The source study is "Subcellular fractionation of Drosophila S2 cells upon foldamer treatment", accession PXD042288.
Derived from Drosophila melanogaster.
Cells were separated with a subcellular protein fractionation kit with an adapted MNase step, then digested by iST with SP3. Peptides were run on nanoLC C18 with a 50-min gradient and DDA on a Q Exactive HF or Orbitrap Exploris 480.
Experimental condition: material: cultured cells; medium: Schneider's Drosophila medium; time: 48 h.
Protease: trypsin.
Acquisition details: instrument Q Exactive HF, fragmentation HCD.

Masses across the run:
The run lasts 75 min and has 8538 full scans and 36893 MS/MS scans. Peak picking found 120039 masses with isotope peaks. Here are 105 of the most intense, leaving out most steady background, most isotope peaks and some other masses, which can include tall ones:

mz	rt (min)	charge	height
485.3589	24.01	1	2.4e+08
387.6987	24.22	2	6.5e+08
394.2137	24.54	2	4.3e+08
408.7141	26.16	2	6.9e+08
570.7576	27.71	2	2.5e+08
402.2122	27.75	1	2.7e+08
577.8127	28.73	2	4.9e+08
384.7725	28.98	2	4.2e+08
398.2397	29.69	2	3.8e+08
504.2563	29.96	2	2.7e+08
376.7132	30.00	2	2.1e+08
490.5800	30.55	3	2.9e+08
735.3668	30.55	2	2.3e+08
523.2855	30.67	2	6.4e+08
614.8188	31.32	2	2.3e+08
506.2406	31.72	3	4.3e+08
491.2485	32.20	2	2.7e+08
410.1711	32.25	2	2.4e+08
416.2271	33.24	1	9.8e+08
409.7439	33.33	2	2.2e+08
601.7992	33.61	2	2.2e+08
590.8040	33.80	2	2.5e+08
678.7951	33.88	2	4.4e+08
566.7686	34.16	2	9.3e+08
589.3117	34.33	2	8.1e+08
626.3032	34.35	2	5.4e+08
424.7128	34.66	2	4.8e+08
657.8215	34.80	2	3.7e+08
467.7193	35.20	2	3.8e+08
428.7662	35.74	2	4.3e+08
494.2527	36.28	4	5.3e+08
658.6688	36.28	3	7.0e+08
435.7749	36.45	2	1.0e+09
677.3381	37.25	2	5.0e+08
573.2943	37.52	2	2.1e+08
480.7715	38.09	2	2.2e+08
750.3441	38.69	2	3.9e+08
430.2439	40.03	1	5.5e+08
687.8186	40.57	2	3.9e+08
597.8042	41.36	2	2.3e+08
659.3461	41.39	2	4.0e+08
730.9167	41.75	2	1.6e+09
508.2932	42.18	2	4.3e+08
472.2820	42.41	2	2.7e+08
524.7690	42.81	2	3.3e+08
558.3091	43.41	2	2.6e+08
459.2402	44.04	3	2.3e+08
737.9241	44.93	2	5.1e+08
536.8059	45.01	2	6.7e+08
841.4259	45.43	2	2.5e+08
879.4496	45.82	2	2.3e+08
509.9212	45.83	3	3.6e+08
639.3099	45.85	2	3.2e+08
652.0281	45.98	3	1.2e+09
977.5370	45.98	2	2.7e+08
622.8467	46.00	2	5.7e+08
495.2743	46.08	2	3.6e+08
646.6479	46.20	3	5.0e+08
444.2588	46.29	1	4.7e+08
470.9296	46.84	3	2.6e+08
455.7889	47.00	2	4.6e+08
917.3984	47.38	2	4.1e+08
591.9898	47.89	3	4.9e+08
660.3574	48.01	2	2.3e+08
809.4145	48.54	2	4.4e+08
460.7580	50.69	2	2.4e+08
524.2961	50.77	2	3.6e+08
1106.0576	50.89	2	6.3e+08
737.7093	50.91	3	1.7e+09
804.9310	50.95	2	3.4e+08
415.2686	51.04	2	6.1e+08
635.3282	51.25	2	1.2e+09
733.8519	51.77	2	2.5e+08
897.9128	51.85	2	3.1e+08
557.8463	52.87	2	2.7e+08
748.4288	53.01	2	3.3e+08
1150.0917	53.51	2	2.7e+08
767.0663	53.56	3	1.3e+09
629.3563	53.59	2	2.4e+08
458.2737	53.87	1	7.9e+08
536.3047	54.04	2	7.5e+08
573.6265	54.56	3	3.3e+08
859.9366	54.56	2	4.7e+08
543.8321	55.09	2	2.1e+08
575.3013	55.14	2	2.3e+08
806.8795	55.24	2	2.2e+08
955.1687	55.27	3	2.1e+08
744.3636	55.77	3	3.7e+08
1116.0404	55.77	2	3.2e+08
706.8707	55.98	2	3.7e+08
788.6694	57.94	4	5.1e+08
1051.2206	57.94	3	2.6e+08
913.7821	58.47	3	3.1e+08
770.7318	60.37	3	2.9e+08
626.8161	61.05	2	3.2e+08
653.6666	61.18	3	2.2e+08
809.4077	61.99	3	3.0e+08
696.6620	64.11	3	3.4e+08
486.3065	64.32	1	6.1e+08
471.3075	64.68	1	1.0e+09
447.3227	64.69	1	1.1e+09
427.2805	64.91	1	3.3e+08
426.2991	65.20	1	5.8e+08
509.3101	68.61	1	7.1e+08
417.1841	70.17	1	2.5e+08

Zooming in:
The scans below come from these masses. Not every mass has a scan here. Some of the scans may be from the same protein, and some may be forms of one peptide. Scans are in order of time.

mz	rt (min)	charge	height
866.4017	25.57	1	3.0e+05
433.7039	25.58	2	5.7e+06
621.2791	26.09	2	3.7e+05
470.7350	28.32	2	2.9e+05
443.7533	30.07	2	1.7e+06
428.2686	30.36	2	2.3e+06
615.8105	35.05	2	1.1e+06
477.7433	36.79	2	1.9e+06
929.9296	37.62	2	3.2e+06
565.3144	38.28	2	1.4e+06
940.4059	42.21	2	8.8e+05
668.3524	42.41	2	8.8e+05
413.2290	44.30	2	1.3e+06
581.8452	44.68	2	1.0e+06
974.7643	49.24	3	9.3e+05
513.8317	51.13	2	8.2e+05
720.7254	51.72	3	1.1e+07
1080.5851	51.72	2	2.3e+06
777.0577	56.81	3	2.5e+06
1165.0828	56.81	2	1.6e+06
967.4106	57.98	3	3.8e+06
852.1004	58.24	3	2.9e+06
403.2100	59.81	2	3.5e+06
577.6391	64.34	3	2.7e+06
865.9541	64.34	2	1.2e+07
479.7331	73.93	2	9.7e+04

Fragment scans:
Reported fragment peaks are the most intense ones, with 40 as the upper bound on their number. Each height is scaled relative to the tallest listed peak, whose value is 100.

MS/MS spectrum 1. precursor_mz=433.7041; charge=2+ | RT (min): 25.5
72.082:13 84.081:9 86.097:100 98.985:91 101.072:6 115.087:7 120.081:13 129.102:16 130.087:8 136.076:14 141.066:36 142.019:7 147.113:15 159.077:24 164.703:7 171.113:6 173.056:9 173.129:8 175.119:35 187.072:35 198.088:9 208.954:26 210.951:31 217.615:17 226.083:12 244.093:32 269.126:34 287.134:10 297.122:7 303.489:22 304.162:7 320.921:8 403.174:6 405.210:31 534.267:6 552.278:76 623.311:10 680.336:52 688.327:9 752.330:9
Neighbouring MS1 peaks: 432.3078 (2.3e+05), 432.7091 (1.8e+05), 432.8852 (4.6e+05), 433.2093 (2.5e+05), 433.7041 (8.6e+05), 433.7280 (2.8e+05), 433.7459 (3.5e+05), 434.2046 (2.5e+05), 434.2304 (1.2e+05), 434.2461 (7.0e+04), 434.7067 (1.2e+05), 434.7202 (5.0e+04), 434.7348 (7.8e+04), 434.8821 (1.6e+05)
Fragment matches:
120.081 imm(F)
159.077 a2
173.056 int(DG)
175.119 y1
187.072 b2
226.083 b3-H2O
244.093 b3
287.134 y2-NH3
297.122 b4-H2O
304.162 y2
405.210 y3
534.267 y4-H2O
552.278 y4
623.311 y5
680.336 y6
Sequences that fit:
1. ADGAFTER [99%]

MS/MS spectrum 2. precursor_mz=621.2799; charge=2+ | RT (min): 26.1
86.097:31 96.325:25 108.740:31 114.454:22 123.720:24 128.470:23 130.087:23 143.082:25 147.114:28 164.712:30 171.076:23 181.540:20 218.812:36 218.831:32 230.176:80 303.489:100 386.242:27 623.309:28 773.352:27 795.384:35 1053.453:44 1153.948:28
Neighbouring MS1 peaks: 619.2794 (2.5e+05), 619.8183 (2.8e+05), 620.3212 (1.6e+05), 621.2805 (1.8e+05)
Fragment matches:
130.087 y1-NH3
147.114 y1
171.076 b2-H2O
623.309 y5
795.384 y7
1053.453 y9
Sequences that fit:
1. STEETAYESPK [90%]

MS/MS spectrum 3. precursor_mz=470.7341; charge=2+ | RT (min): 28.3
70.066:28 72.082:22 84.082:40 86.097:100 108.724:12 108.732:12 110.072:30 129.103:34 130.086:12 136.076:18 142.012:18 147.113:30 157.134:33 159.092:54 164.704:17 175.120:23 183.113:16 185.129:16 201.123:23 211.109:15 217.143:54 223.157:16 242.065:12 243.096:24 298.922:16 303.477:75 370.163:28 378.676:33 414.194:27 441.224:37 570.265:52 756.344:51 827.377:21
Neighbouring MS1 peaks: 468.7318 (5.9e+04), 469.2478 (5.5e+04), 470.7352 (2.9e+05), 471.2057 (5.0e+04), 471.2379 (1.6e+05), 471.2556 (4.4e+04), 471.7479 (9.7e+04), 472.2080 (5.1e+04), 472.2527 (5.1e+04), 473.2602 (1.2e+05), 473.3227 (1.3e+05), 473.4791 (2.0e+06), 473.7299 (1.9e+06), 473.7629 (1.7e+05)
Fragment matches:
86.097 imm(L/I)
110.072 imm(H)
157.134 a2
159.092 imm(W)
175.120 y1
185.129 b2
370.163 y5-NH3²⁺
378.676 y5²⁺
414.194 y6²⁺
441.224 y3
570.265 y4
756.344 y5
827.377 y6
Sequences that fit:
1. LAWEHER [99%]

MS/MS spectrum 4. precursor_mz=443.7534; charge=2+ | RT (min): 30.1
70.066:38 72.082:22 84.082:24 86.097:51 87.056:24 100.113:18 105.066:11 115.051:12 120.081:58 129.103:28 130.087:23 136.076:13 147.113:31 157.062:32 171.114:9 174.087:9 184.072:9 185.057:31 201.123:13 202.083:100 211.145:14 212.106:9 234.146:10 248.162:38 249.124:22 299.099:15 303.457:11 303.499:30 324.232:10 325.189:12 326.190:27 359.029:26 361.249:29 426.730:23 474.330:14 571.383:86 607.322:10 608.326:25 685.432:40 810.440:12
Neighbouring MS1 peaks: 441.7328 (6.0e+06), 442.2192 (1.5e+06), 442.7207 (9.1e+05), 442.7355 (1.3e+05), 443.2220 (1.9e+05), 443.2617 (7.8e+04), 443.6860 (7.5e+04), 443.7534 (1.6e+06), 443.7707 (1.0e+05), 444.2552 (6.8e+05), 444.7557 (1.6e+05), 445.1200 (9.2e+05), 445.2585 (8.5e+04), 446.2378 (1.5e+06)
Fragment matches:
70.066 imm(P)
84.082 imm(K-NH3)
86.097 imm(L/I)
87.056 imm(N)
129.103 y1-H2O
130.087 y1-NH3
147.113 y1
174.087 a2
184.072 b2-H2O
185.057 b2-NH3
202.083 b2
211.145 int(PL)
212.106 int(NP)
248.162 y2
299.099 b3-NH3
324.232 int(PLL)
325.189 int(NPL)
361.249 y3
474.330 y4
571.383 y5
685.432 y6
Sequences that fit:
1. SNNPLLTK [99%]

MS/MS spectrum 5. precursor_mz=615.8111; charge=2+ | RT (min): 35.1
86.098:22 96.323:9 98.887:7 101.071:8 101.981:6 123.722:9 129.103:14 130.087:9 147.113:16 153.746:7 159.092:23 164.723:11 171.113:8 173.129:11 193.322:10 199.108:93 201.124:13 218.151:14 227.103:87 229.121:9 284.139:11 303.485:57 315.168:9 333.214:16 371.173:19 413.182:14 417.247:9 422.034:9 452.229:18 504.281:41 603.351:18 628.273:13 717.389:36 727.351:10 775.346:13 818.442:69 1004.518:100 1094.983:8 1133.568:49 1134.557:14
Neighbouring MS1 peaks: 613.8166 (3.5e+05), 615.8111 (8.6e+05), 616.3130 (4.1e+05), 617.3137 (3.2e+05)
Fragment matches:
101.071 imm(Q)
129.103 y1-H2O
130.087 y1-NH3
147.113 y1
159.092 imm(W)
199.108 a2
201.124 y2-NH3
218.151 y2
227.103 b2
315.168 int(TNV)
413.182 b3
417.247 y4
504.281 y5
603.351 y6
628.273 b5
717.389 y7
727.351 b6
818.442 y8
1004.518 y9
1133.568 y10
Sequences that fit:
1. PEWTNVSQAAK [99%]

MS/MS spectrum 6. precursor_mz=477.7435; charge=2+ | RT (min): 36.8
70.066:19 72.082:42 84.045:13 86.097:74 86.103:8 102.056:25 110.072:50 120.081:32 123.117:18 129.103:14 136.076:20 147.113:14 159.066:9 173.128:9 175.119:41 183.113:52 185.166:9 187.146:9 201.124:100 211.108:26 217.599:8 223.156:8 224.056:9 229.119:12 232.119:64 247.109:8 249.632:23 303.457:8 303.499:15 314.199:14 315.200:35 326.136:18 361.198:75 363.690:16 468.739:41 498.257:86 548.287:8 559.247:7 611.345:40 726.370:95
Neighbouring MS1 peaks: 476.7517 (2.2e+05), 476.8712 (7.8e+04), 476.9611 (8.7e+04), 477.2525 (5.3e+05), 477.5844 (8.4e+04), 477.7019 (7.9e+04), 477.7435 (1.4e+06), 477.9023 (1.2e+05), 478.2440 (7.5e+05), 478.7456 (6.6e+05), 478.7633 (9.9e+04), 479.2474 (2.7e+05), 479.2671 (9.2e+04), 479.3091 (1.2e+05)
Fragment matches:
72.082 imm(V)
84.045 imm(E-H2O)
86.097 imm(L/I)
102.056 a1
110.072 imm(H)
175.119 y1
201.124 a2
211.108 b2-H2O
229.119 b2
326.136 b3-H2O
361.198 y2
363.690 y5²⁺
468.739 p-H2O²⁺
498.257 y3
611.345 y4
726.370 y5
Sequences that fit:
1. EVDLHWR [99%]

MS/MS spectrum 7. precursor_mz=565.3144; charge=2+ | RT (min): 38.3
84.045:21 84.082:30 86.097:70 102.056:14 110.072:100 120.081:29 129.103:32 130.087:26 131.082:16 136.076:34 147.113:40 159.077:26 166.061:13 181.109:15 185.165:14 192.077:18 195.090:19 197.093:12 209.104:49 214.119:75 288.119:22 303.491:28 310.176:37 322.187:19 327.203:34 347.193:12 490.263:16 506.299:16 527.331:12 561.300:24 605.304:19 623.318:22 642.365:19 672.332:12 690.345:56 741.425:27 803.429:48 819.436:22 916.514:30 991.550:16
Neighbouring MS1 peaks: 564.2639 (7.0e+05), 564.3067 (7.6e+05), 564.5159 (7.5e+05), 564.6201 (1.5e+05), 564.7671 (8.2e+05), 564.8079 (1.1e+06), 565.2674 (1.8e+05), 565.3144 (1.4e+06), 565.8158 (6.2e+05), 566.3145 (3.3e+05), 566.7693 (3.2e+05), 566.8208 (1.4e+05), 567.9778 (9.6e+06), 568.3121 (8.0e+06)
Fragment matches:
84.045 imm(E-H2O)
84.082 imm(K-NH3)
86.097 imm(L/I)
102.056 imm(E)
129.103 y1-H2O
130.087 y1-NH3
147.113 y1
197.093 b2-NH3
214.119 b2
310.176 b3-NH3
327.203 b3
490.263 y4
561.300 y5
672.332 y6-H2O
690.345 y6
741.425 b7
803.429 y7
916.514 y8
Sequences that fit:
1. VNLLEATQNK [99%]

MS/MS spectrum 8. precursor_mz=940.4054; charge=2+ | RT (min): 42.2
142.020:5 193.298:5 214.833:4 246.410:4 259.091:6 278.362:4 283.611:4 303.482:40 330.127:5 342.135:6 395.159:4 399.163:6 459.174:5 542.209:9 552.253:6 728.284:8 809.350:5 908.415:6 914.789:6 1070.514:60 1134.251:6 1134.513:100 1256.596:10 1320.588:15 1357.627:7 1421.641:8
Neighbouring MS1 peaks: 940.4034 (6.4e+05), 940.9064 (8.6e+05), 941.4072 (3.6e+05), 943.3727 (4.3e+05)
Fragment matches:
259.091 int(EE)
330.127 b3
459.174 b4
542.209 b5-H2O
552.253 y4
728.284 b6-H2O
809.350 y6
908.415 y7
1070.514 y9-CH4SO
1134.513 y9
1256.596 y10-CH4SO
1320.588 y10
1421.641 y11
Sequences that fit:
1. EAEETWPEVQEEM[+15.9949]TR [99%]

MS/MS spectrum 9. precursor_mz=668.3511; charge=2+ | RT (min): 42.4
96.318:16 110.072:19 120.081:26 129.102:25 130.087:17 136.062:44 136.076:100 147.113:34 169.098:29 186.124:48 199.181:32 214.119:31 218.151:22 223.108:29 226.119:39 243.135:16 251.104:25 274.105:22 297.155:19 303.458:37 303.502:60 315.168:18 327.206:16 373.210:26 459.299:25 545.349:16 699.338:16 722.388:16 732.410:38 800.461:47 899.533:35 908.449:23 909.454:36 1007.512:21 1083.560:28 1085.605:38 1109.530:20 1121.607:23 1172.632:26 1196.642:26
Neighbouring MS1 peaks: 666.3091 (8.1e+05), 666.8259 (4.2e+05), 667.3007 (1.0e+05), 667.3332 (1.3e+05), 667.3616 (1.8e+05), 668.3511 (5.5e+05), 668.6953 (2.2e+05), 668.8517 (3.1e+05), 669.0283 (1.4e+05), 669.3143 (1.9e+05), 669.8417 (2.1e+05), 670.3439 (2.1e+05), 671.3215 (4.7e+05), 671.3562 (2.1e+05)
Fragment matches:
129.102 y1-H2O
130.087 y1-NH3
136.076 imm(Y)
147.113 y1
218.151 y2
223.108 a2
251.104 b2
274.105 int(SGE)
459.299 y4
800.461 y7
899.533 y8
1085.605 y10
1172.632 y11
Sequences that fit:
1. YSGEVNNLLQAK [99%]

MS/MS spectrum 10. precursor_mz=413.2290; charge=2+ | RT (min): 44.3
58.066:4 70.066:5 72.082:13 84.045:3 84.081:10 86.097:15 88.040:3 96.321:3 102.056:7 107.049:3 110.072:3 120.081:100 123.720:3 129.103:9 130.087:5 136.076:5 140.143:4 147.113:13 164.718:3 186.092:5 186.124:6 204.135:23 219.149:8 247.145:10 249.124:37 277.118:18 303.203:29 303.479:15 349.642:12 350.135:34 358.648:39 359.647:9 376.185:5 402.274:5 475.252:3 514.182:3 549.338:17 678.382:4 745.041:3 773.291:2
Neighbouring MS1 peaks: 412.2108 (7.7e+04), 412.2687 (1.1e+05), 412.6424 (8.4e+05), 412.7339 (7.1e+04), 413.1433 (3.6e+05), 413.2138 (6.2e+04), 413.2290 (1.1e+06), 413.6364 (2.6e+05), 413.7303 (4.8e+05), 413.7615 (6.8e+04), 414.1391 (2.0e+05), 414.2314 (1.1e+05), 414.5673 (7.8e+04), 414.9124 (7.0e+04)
Fragment matches:
72.082 imm(V)
84.045 imm(E-H2O)
84.081 imm(K-NH3)
102.056 imm(E)
120.081 imm(F)
129.103 y1-H2O
130.087 y1-NH3
147.113 y1
186.124 y2-H2O
204.135 y2
219.149 int(FV-CO)
247.145 int(FV)
249.124 a2
277.118 b2
303.203 y3
376.185 int(EFV)
402.274 y4
549.338 y5
678.382 y6
Sequences that fit:
1. FEFVVGK [99%]

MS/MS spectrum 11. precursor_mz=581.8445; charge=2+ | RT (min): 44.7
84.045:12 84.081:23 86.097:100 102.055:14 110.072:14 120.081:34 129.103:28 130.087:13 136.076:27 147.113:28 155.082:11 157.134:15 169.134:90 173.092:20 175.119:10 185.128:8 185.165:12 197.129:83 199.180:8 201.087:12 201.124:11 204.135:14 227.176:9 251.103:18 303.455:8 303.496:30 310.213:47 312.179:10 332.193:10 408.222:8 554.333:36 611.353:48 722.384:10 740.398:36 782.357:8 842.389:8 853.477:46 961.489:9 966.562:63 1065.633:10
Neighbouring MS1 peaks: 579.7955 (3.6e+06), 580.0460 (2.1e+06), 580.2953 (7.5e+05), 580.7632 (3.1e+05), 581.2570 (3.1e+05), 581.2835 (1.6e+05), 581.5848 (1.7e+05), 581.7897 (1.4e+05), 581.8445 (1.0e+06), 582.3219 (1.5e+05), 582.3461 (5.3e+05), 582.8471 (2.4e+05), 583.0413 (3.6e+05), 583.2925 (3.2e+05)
Fragment matches:
84.045 imm(E-H2O)
84.081 imm(K-NH3)
86.097 imm(L/I)
102.055 imm(E)
129.103 y1-H2O
130.087 y1-NH3
147.113 y1
155.082 int(GP)
169.134 a2
197.129 b2
199.180 int(LL-CO)
204.135 y2
227.176 int(LL)
310.213 b3
408.222 int(PPGVG)
554.333 y6
611.353 y7
722.384 y8-H2O
740.398 y8
853.477 y9
966.562 y10
1065.633 y11
Sequences that fit:
1. PVLLEGPPGVGK [99%]

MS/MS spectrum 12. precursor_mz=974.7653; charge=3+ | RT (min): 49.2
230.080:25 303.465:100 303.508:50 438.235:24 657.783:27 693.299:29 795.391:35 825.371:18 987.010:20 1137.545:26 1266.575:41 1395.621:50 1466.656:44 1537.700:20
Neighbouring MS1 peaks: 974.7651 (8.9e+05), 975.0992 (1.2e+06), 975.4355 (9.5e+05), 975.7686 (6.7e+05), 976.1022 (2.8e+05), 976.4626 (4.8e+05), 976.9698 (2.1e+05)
Fragment matches:
230.080 int(DN)
438.235 y4
657.783 b13²⁺
693.299 b14²⁺
795.391 y7
1137.545 y10
1266.575 y11
1395.621 y12
1466.656 y13
1537.700 y14
Sequences that fit:
1. KEDPQDEASAEGGAAAEEDNLDLESFGK [90%]

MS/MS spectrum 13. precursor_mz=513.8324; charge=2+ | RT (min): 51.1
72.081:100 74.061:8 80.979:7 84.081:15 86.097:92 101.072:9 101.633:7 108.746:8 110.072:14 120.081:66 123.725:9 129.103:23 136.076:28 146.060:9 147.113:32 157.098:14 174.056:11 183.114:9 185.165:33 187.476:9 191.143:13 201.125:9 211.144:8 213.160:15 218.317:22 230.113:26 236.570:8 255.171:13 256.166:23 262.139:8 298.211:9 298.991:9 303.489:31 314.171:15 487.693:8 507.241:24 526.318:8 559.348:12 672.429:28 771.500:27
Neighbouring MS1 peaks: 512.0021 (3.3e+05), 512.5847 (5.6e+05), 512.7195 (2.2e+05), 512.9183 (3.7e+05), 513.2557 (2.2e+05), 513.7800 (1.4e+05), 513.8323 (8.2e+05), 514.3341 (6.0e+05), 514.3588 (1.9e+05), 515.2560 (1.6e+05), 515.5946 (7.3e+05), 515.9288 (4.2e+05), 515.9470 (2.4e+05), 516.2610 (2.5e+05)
Fragment matches:
72.081 imm(V)
84.081 imm(K-NH3)
86.097 imm(L/I)
129.103 a2
147.113 y1
157.098 b2
185.165 int(VL-CO)
213.160 int(VL)
256.166 b3
314.171 int(LAE)
559.348 y5
672.429 y6
771.500 y7
Sequences that fit:
1. VGVVLAEIVK [99%]

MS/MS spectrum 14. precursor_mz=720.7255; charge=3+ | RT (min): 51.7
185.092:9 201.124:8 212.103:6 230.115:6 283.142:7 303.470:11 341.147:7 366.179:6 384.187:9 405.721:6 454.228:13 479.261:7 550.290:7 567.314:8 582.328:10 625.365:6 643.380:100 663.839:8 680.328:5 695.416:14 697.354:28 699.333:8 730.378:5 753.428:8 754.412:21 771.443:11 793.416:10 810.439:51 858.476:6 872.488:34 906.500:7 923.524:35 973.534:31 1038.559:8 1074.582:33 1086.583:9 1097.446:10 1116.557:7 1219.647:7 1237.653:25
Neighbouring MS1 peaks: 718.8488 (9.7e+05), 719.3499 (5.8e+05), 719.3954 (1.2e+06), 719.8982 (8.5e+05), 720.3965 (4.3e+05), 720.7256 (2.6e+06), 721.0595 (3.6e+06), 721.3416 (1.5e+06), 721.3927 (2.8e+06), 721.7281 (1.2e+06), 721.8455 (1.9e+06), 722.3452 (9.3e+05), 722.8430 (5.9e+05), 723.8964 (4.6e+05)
Fragment matches:
201.124 a2
212.103 int(PN)
230.115 int(TQ)
283.142 int(PNA)
341.147 int(PEN)
384.187 int(PNAT)
405.721 b7²⁺
454.228 int(PENL)
567.314 int(PENLL)
625.365 y6-H2O
643.380 y6
680.328 b6-NH3
697.354 b6
730.378 int(PENLLY)
753.428 y7-H2O
754.412 y7-NH3
771.443 y7
793.416 b7-NH3
810.439 b7
872.488 y8
906.500 b8-NH3
923.524 b8
973.534 y9
1074.582 y10
1086.583 b9
1219.647 y11-H2O
1237.653 y11
Sequences that fit:
1. DLKPENLLYTTTQPNATLK [90%]

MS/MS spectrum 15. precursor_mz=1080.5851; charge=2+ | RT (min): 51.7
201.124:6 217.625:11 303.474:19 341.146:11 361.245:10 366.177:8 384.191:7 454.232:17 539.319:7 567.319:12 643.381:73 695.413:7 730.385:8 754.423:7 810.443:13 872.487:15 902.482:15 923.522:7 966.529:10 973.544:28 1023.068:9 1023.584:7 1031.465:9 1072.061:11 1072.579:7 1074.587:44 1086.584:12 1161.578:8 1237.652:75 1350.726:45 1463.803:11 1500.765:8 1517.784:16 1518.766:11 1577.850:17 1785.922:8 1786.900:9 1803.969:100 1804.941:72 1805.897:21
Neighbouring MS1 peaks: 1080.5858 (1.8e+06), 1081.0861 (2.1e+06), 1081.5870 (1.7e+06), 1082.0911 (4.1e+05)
The same neutral mass as scan 14, in a different charge state and at about the same time. Recurring here: scan 14's b7, b8, b9, y6, y8, y9, y10 and y11.
Fragment matches:
201.124 a2
341.146 int(PEN)
361.245 y3
384.191 int(PNAT)
454.232 int(PENL)
567.319 int(PENLL)
643.381 y6
730.385 int(PENLLY)
754.423 y7-NH3
810.443 b7
872.487 y8
902.482 y16²⁺
923.522 b8
966.529 y17²⁺
973.544 y9
1023.068 y18²⁺
1072.061 p-NH3²⁺
1074.587 y10
1086.584 b9
1237.652 y11
1350.726 y12
1463.803 y13
1500.765 b13-NH3
1517.784 b13
1577.850 y14
1785.922 y16-H2O
1786.900 y16-NH3
1803.969 y16
Sequences that fit:
1. DLKPENLLYTTTQPNATLK [99%]

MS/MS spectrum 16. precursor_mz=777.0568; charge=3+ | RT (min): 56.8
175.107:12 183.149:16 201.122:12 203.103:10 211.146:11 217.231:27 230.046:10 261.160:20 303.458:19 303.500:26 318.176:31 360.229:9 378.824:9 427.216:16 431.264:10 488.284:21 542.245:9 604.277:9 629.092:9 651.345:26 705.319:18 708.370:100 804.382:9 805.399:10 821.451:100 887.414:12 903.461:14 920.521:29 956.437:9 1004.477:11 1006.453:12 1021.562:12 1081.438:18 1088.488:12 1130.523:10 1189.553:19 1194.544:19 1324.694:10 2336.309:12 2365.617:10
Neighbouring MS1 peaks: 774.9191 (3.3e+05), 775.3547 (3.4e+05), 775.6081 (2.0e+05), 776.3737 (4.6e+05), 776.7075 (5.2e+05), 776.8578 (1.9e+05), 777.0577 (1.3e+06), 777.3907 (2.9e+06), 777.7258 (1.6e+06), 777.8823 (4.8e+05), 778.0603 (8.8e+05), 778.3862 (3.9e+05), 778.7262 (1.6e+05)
Fragment matches:
175.107 a2
183.149 int(PL-CO)
201.122 int(VT)
203.103 b2
211.146 int(PL)
318.176 y3
427.216 int(PLTD)
431.264 y4
488.284 y5
542.245 int(PLTDD)
651.345 y6
708.370 y7
821.451 y8
920.521 y9
1006.453 b9
1021.562 y10
1194.544 b11
Sequences that fit:
1. TTPLTDDYVTSNTVLGYGINGK [99%]

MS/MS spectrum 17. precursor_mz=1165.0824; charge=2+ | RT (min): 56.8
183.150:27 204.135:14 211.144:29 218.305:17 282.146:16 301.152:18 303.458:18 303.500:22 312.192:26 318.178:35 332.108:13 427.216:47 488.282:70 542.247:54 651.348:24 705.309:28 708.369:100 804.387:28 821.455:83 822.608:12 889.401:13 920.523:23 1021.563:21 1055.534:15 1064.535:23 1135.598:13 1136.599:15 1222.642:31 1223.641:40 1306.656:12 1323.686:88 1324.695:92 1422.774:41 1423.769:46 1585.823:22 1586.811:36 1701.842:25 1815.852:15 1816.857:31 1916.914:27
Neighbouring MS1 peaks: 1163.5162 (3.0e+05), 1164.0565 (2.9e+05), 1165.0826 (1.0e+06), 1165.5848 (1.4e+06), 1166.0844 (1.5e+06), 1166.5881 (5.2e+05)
The same neutral mass as scan 16, at another charge and at about the same time. Recurring here: scan 16's y3, y5, y6, y7, y8, y9 and y10.
Fragment matches:
183.150 int(PL-CO)
204.135 y2
211.144 int(PL)
282.146 b3-H2O
301.152 y3-NH3
312.192 int(TPL)
318.178 y3
332.108 int(TDD)
427.216 int(PLTD)
488.282 y5
542.247 int(PLTDD)
651.348 y6
705.309 int(PLTDDY)
708.369 y7
821.455 y8
889.401 b8-H2O
920.523 y9
1021.563 y10
1055.534 y20-NH3²⁺
1135.598 y11
1136.599 y11 iso1
1222.642 y12
1223.641 y12 iso1
1306.656 y13-NH3
1323.686 y13
1324.695 y13 iso1
1422.774 y14
1423.769 y14 iso1
1585.823 y15
1815.852 y17
1816.857 y17 iso1
1916.914 y18
Sequences that fit:
1. TTPLTDDYVTSNTVLGYGINGK [99%]

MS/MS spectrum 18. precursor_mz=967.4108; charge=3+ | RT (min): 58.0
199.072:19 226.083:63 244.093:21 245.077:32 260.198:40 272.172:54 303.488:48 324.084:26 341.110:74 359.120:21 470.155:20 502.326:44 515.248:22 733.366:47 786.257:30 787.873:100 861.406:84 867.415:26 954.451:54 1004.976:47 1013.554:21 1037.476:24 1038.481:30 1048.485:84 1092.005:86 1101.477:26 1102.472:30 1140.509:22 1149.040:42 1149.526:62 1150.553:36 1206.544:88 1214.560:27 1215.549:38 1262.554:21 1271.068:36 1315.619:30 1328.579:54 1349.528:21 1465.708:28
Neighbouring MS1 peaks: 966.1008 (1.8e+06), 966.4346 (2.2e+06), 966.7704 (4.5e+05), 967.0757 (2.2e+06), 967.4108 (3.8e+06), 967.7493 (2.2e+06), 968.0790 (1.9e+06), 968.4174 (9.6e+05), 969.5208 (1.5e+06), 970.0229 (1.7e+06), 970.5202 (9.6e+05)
Fragment matches:
226.083 b2-H2O
244.093 b2
245.077 int(DE)
260.198 y2
341.110 b3-H2O
359.120 b3
470.155 b4-H2O
502.326 y4
786.257 b7-H2O
787.873 y13²⁺
861.406 y14²⁺
954.451 y15²⁺
1004.976 y16²⁺
1048.485 y17²⁺
1092.005 y18²⁺
1140.509 y19-NH3²⁺
1149.040 y19²⁺
1206.544 y20²⁺
1262.554 y21-NH3²⁺
1271.068 y21²⁺
1328.579 y22²⁺
Sequences that fit:
1. ENDEDNSSTWFGSDRDYTYDELLK at M+1 [99%]

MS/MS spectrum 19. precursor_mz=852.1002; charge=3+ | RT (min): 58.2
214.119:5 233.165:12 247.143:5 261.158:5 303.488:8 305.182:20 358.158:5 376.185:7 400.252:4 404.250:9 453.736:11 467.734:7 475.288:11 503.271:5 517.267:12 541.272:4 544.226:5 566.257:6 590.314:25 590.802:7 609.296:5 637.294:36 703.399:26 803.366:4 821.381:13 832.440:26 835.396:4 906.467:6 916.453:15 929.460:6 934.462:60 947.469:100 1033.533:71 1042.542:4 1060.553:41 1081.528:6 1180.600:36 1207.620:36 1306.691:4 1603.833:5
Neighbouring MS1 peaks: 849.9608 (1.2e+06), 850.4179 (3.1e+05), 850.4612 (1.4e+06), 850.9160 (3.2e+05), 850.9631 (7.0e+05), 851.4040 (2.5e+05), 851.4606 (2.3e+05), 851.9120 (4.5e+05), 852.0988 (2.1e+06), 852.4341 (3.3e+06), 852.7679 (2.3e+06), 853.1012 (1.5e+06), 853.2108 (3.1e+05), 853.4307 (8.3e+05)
Fragment matches:
376.185 b3
475.288 int(FLLT)
590.314 b5
703.399 b6
916.453 y6
1033.533 y15²⁺
1081.528 y16-NH3²⁺
Sequences that fit:
1. DFLLTLYERM[+15.9949]QLVYYQRMR [25%]
2. DFLLTLYERMQLVYYQRM[+15.9949]R [20%]
3. something unlisted [55%]

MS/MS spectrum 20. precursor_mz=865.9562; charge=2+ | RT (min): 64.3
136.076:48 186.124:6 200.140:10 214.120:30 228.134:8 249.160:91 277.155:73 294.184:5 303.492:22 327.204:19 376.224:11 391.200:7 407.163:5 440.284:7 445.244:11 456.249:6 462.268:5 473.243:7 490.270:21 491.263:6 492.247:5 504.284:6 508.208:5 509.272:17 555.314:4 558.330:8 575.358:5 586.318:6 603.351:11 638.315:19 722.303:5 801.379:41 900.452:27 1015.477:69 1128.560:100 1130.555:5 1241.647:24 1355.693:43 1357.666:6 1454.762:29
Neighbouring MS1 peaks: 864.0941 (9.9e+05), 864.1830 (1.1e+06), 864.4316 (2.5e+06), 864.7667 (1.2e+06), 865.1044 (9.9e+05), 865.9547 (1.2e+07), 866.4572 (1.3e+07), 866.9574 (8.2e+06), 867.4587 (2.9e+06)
Fragment matches:
136.076 imm(Y)
186.124 int(VN-CO)
200.140 int(NI-CO)
214.120 int(VN)
228.134 int(NI)
249.160 a2
277.155 b2
294.184 y2
327.204 int(IVN)
376.224 b3
456.249 int(NIID)
473.243 b4-NH3
490.270 b4
491.263 y4-H2O
492.247 y4-NH3
508.208 int(YENT)
509.272 y4
575.358 a5
586.318 b5-NH3
603.351 b5
638.315 y5
801.379 y6
900.452 y7
1015.477 y8
1128.560 y9
1241.647 y10
1355.693 y11
1454.762 y12
Sequences that fit:
1. YIVNIIDVYENTFK [99%]

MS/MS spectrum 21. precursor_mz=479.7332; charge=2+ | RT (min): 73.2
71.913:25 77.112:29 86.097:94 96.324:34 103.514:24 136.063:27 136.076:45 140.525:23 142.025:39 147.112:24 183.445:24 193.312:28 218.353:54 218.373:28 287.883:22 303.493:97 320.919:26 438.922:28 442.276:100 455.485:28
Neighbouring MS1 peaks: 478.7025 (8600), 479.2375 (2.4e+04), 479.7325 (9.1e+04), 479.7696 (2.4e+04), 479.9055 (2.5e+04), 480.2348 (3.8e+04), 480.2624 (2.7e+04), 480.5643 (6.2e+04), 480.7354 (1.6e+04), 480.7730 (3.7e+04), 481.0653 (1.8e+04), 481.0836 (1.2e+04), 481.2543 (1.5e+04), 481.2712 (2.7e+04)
Fragment matches: nothing assigned
Sequences that fit: no peptide assigned

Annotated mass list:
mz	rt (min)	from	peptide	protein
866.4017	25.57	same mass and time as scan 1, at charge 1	ADGAFTER	MAPk-Ak2
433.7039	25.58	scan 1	ADGAFTER	MAPk-Ak2
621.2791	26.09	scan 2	STEETAYESPK	clone 1.14
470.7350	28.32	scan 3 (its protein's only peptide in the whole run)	LAWEHER	Nicalin (Q8MZ34) (rests on one peptide)
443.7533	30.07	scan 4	SNNPLLTK	MAPk-Ak2
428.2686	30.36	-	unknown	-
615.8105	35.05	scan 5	PEWTNVSQAAK	MAPk-Ak2
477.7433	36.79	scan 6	EVDLHWR	MAPk-Ak2
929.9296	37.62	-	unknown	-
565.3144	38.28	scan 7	VNLLEATQNK	clone 1.14
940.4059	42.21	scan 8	EAEETWPEVQEEM[+15.9949]TR	MAPk-Ak2
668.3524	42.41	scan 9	YSGEVNNLLQAK	Midasin (A8DYB0)
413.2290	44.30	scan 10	FEFVVGK	fray
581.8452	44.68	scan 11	PVLLEGPPGVGK	Midasin (A8DYB0)
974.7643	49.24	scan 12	KEDPQDEASAEGGAAAEEDNLDLESFGK	eIF2beta
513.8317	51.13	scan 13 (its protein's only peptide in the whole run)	VGVVLAEIVK	Fas1 (rests on one peptide)
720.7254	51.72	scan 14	DLKPENLLYTTTQPNATLK	MAPk-Ak2
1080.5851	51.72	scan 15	DLKPENLLYTTTQPNATLK	MAPk-Ak2
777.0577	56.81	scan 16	TTPLTDDYVTSNTVLGYGINGK	MAPk-Ak2
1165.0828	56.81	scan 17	TTPLTDDYVTSNTVLGYGINGK	MAPk-Ak2
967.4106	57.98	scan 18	ENDEDNSSTWFGSDRDYTYDELLK at M+1	eIF2beta
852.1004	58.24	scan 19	DFLLTLYERM[+15.9949]QLVYYQRMR (only a guess)	Midasin (A8DYB0), if the peptide is right
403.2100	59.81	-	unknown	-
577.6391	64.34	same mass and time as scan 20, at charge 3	YIVNIIDVYENTFK	MAPk-Ak2
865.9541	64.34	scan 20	YIVNIIDVYENTFK	MAPk-Ak2
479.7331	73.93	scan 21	unknown	-

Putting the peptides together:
- Scans 1, 4, 5, 6, 8, 14, 15, 16, 17 and 20: 8 peptides of MAP kinase-activated protein kinase 2 (MAPk-Ak2, P49071). These scans cover residues 12-33, 60-66, 72-85, 110-117, 142-160, 245-255, 300-314 and 334-341 of its 359 residues.
- Scans 2 and 7: 2 peptides of Titin (clone 1.14, B7Z0I8). These scans cover residues 184-204 of its 3441 residues.
- Scans 9 and 11: 2 peptides of Midasin (Dmel\CG13185, A8DYB0). These scans cover residues 1795-1806 and 3190-3201 of its 5526 residues. Scan 19 may belong here too.
- Scans 12 and 18: 2 peptides of Eukaryotic translation initiation factor 2 subunit 2 (eIF2beta, P41375). These scans cover residues 36-63 and 137-160 of its 312 residues.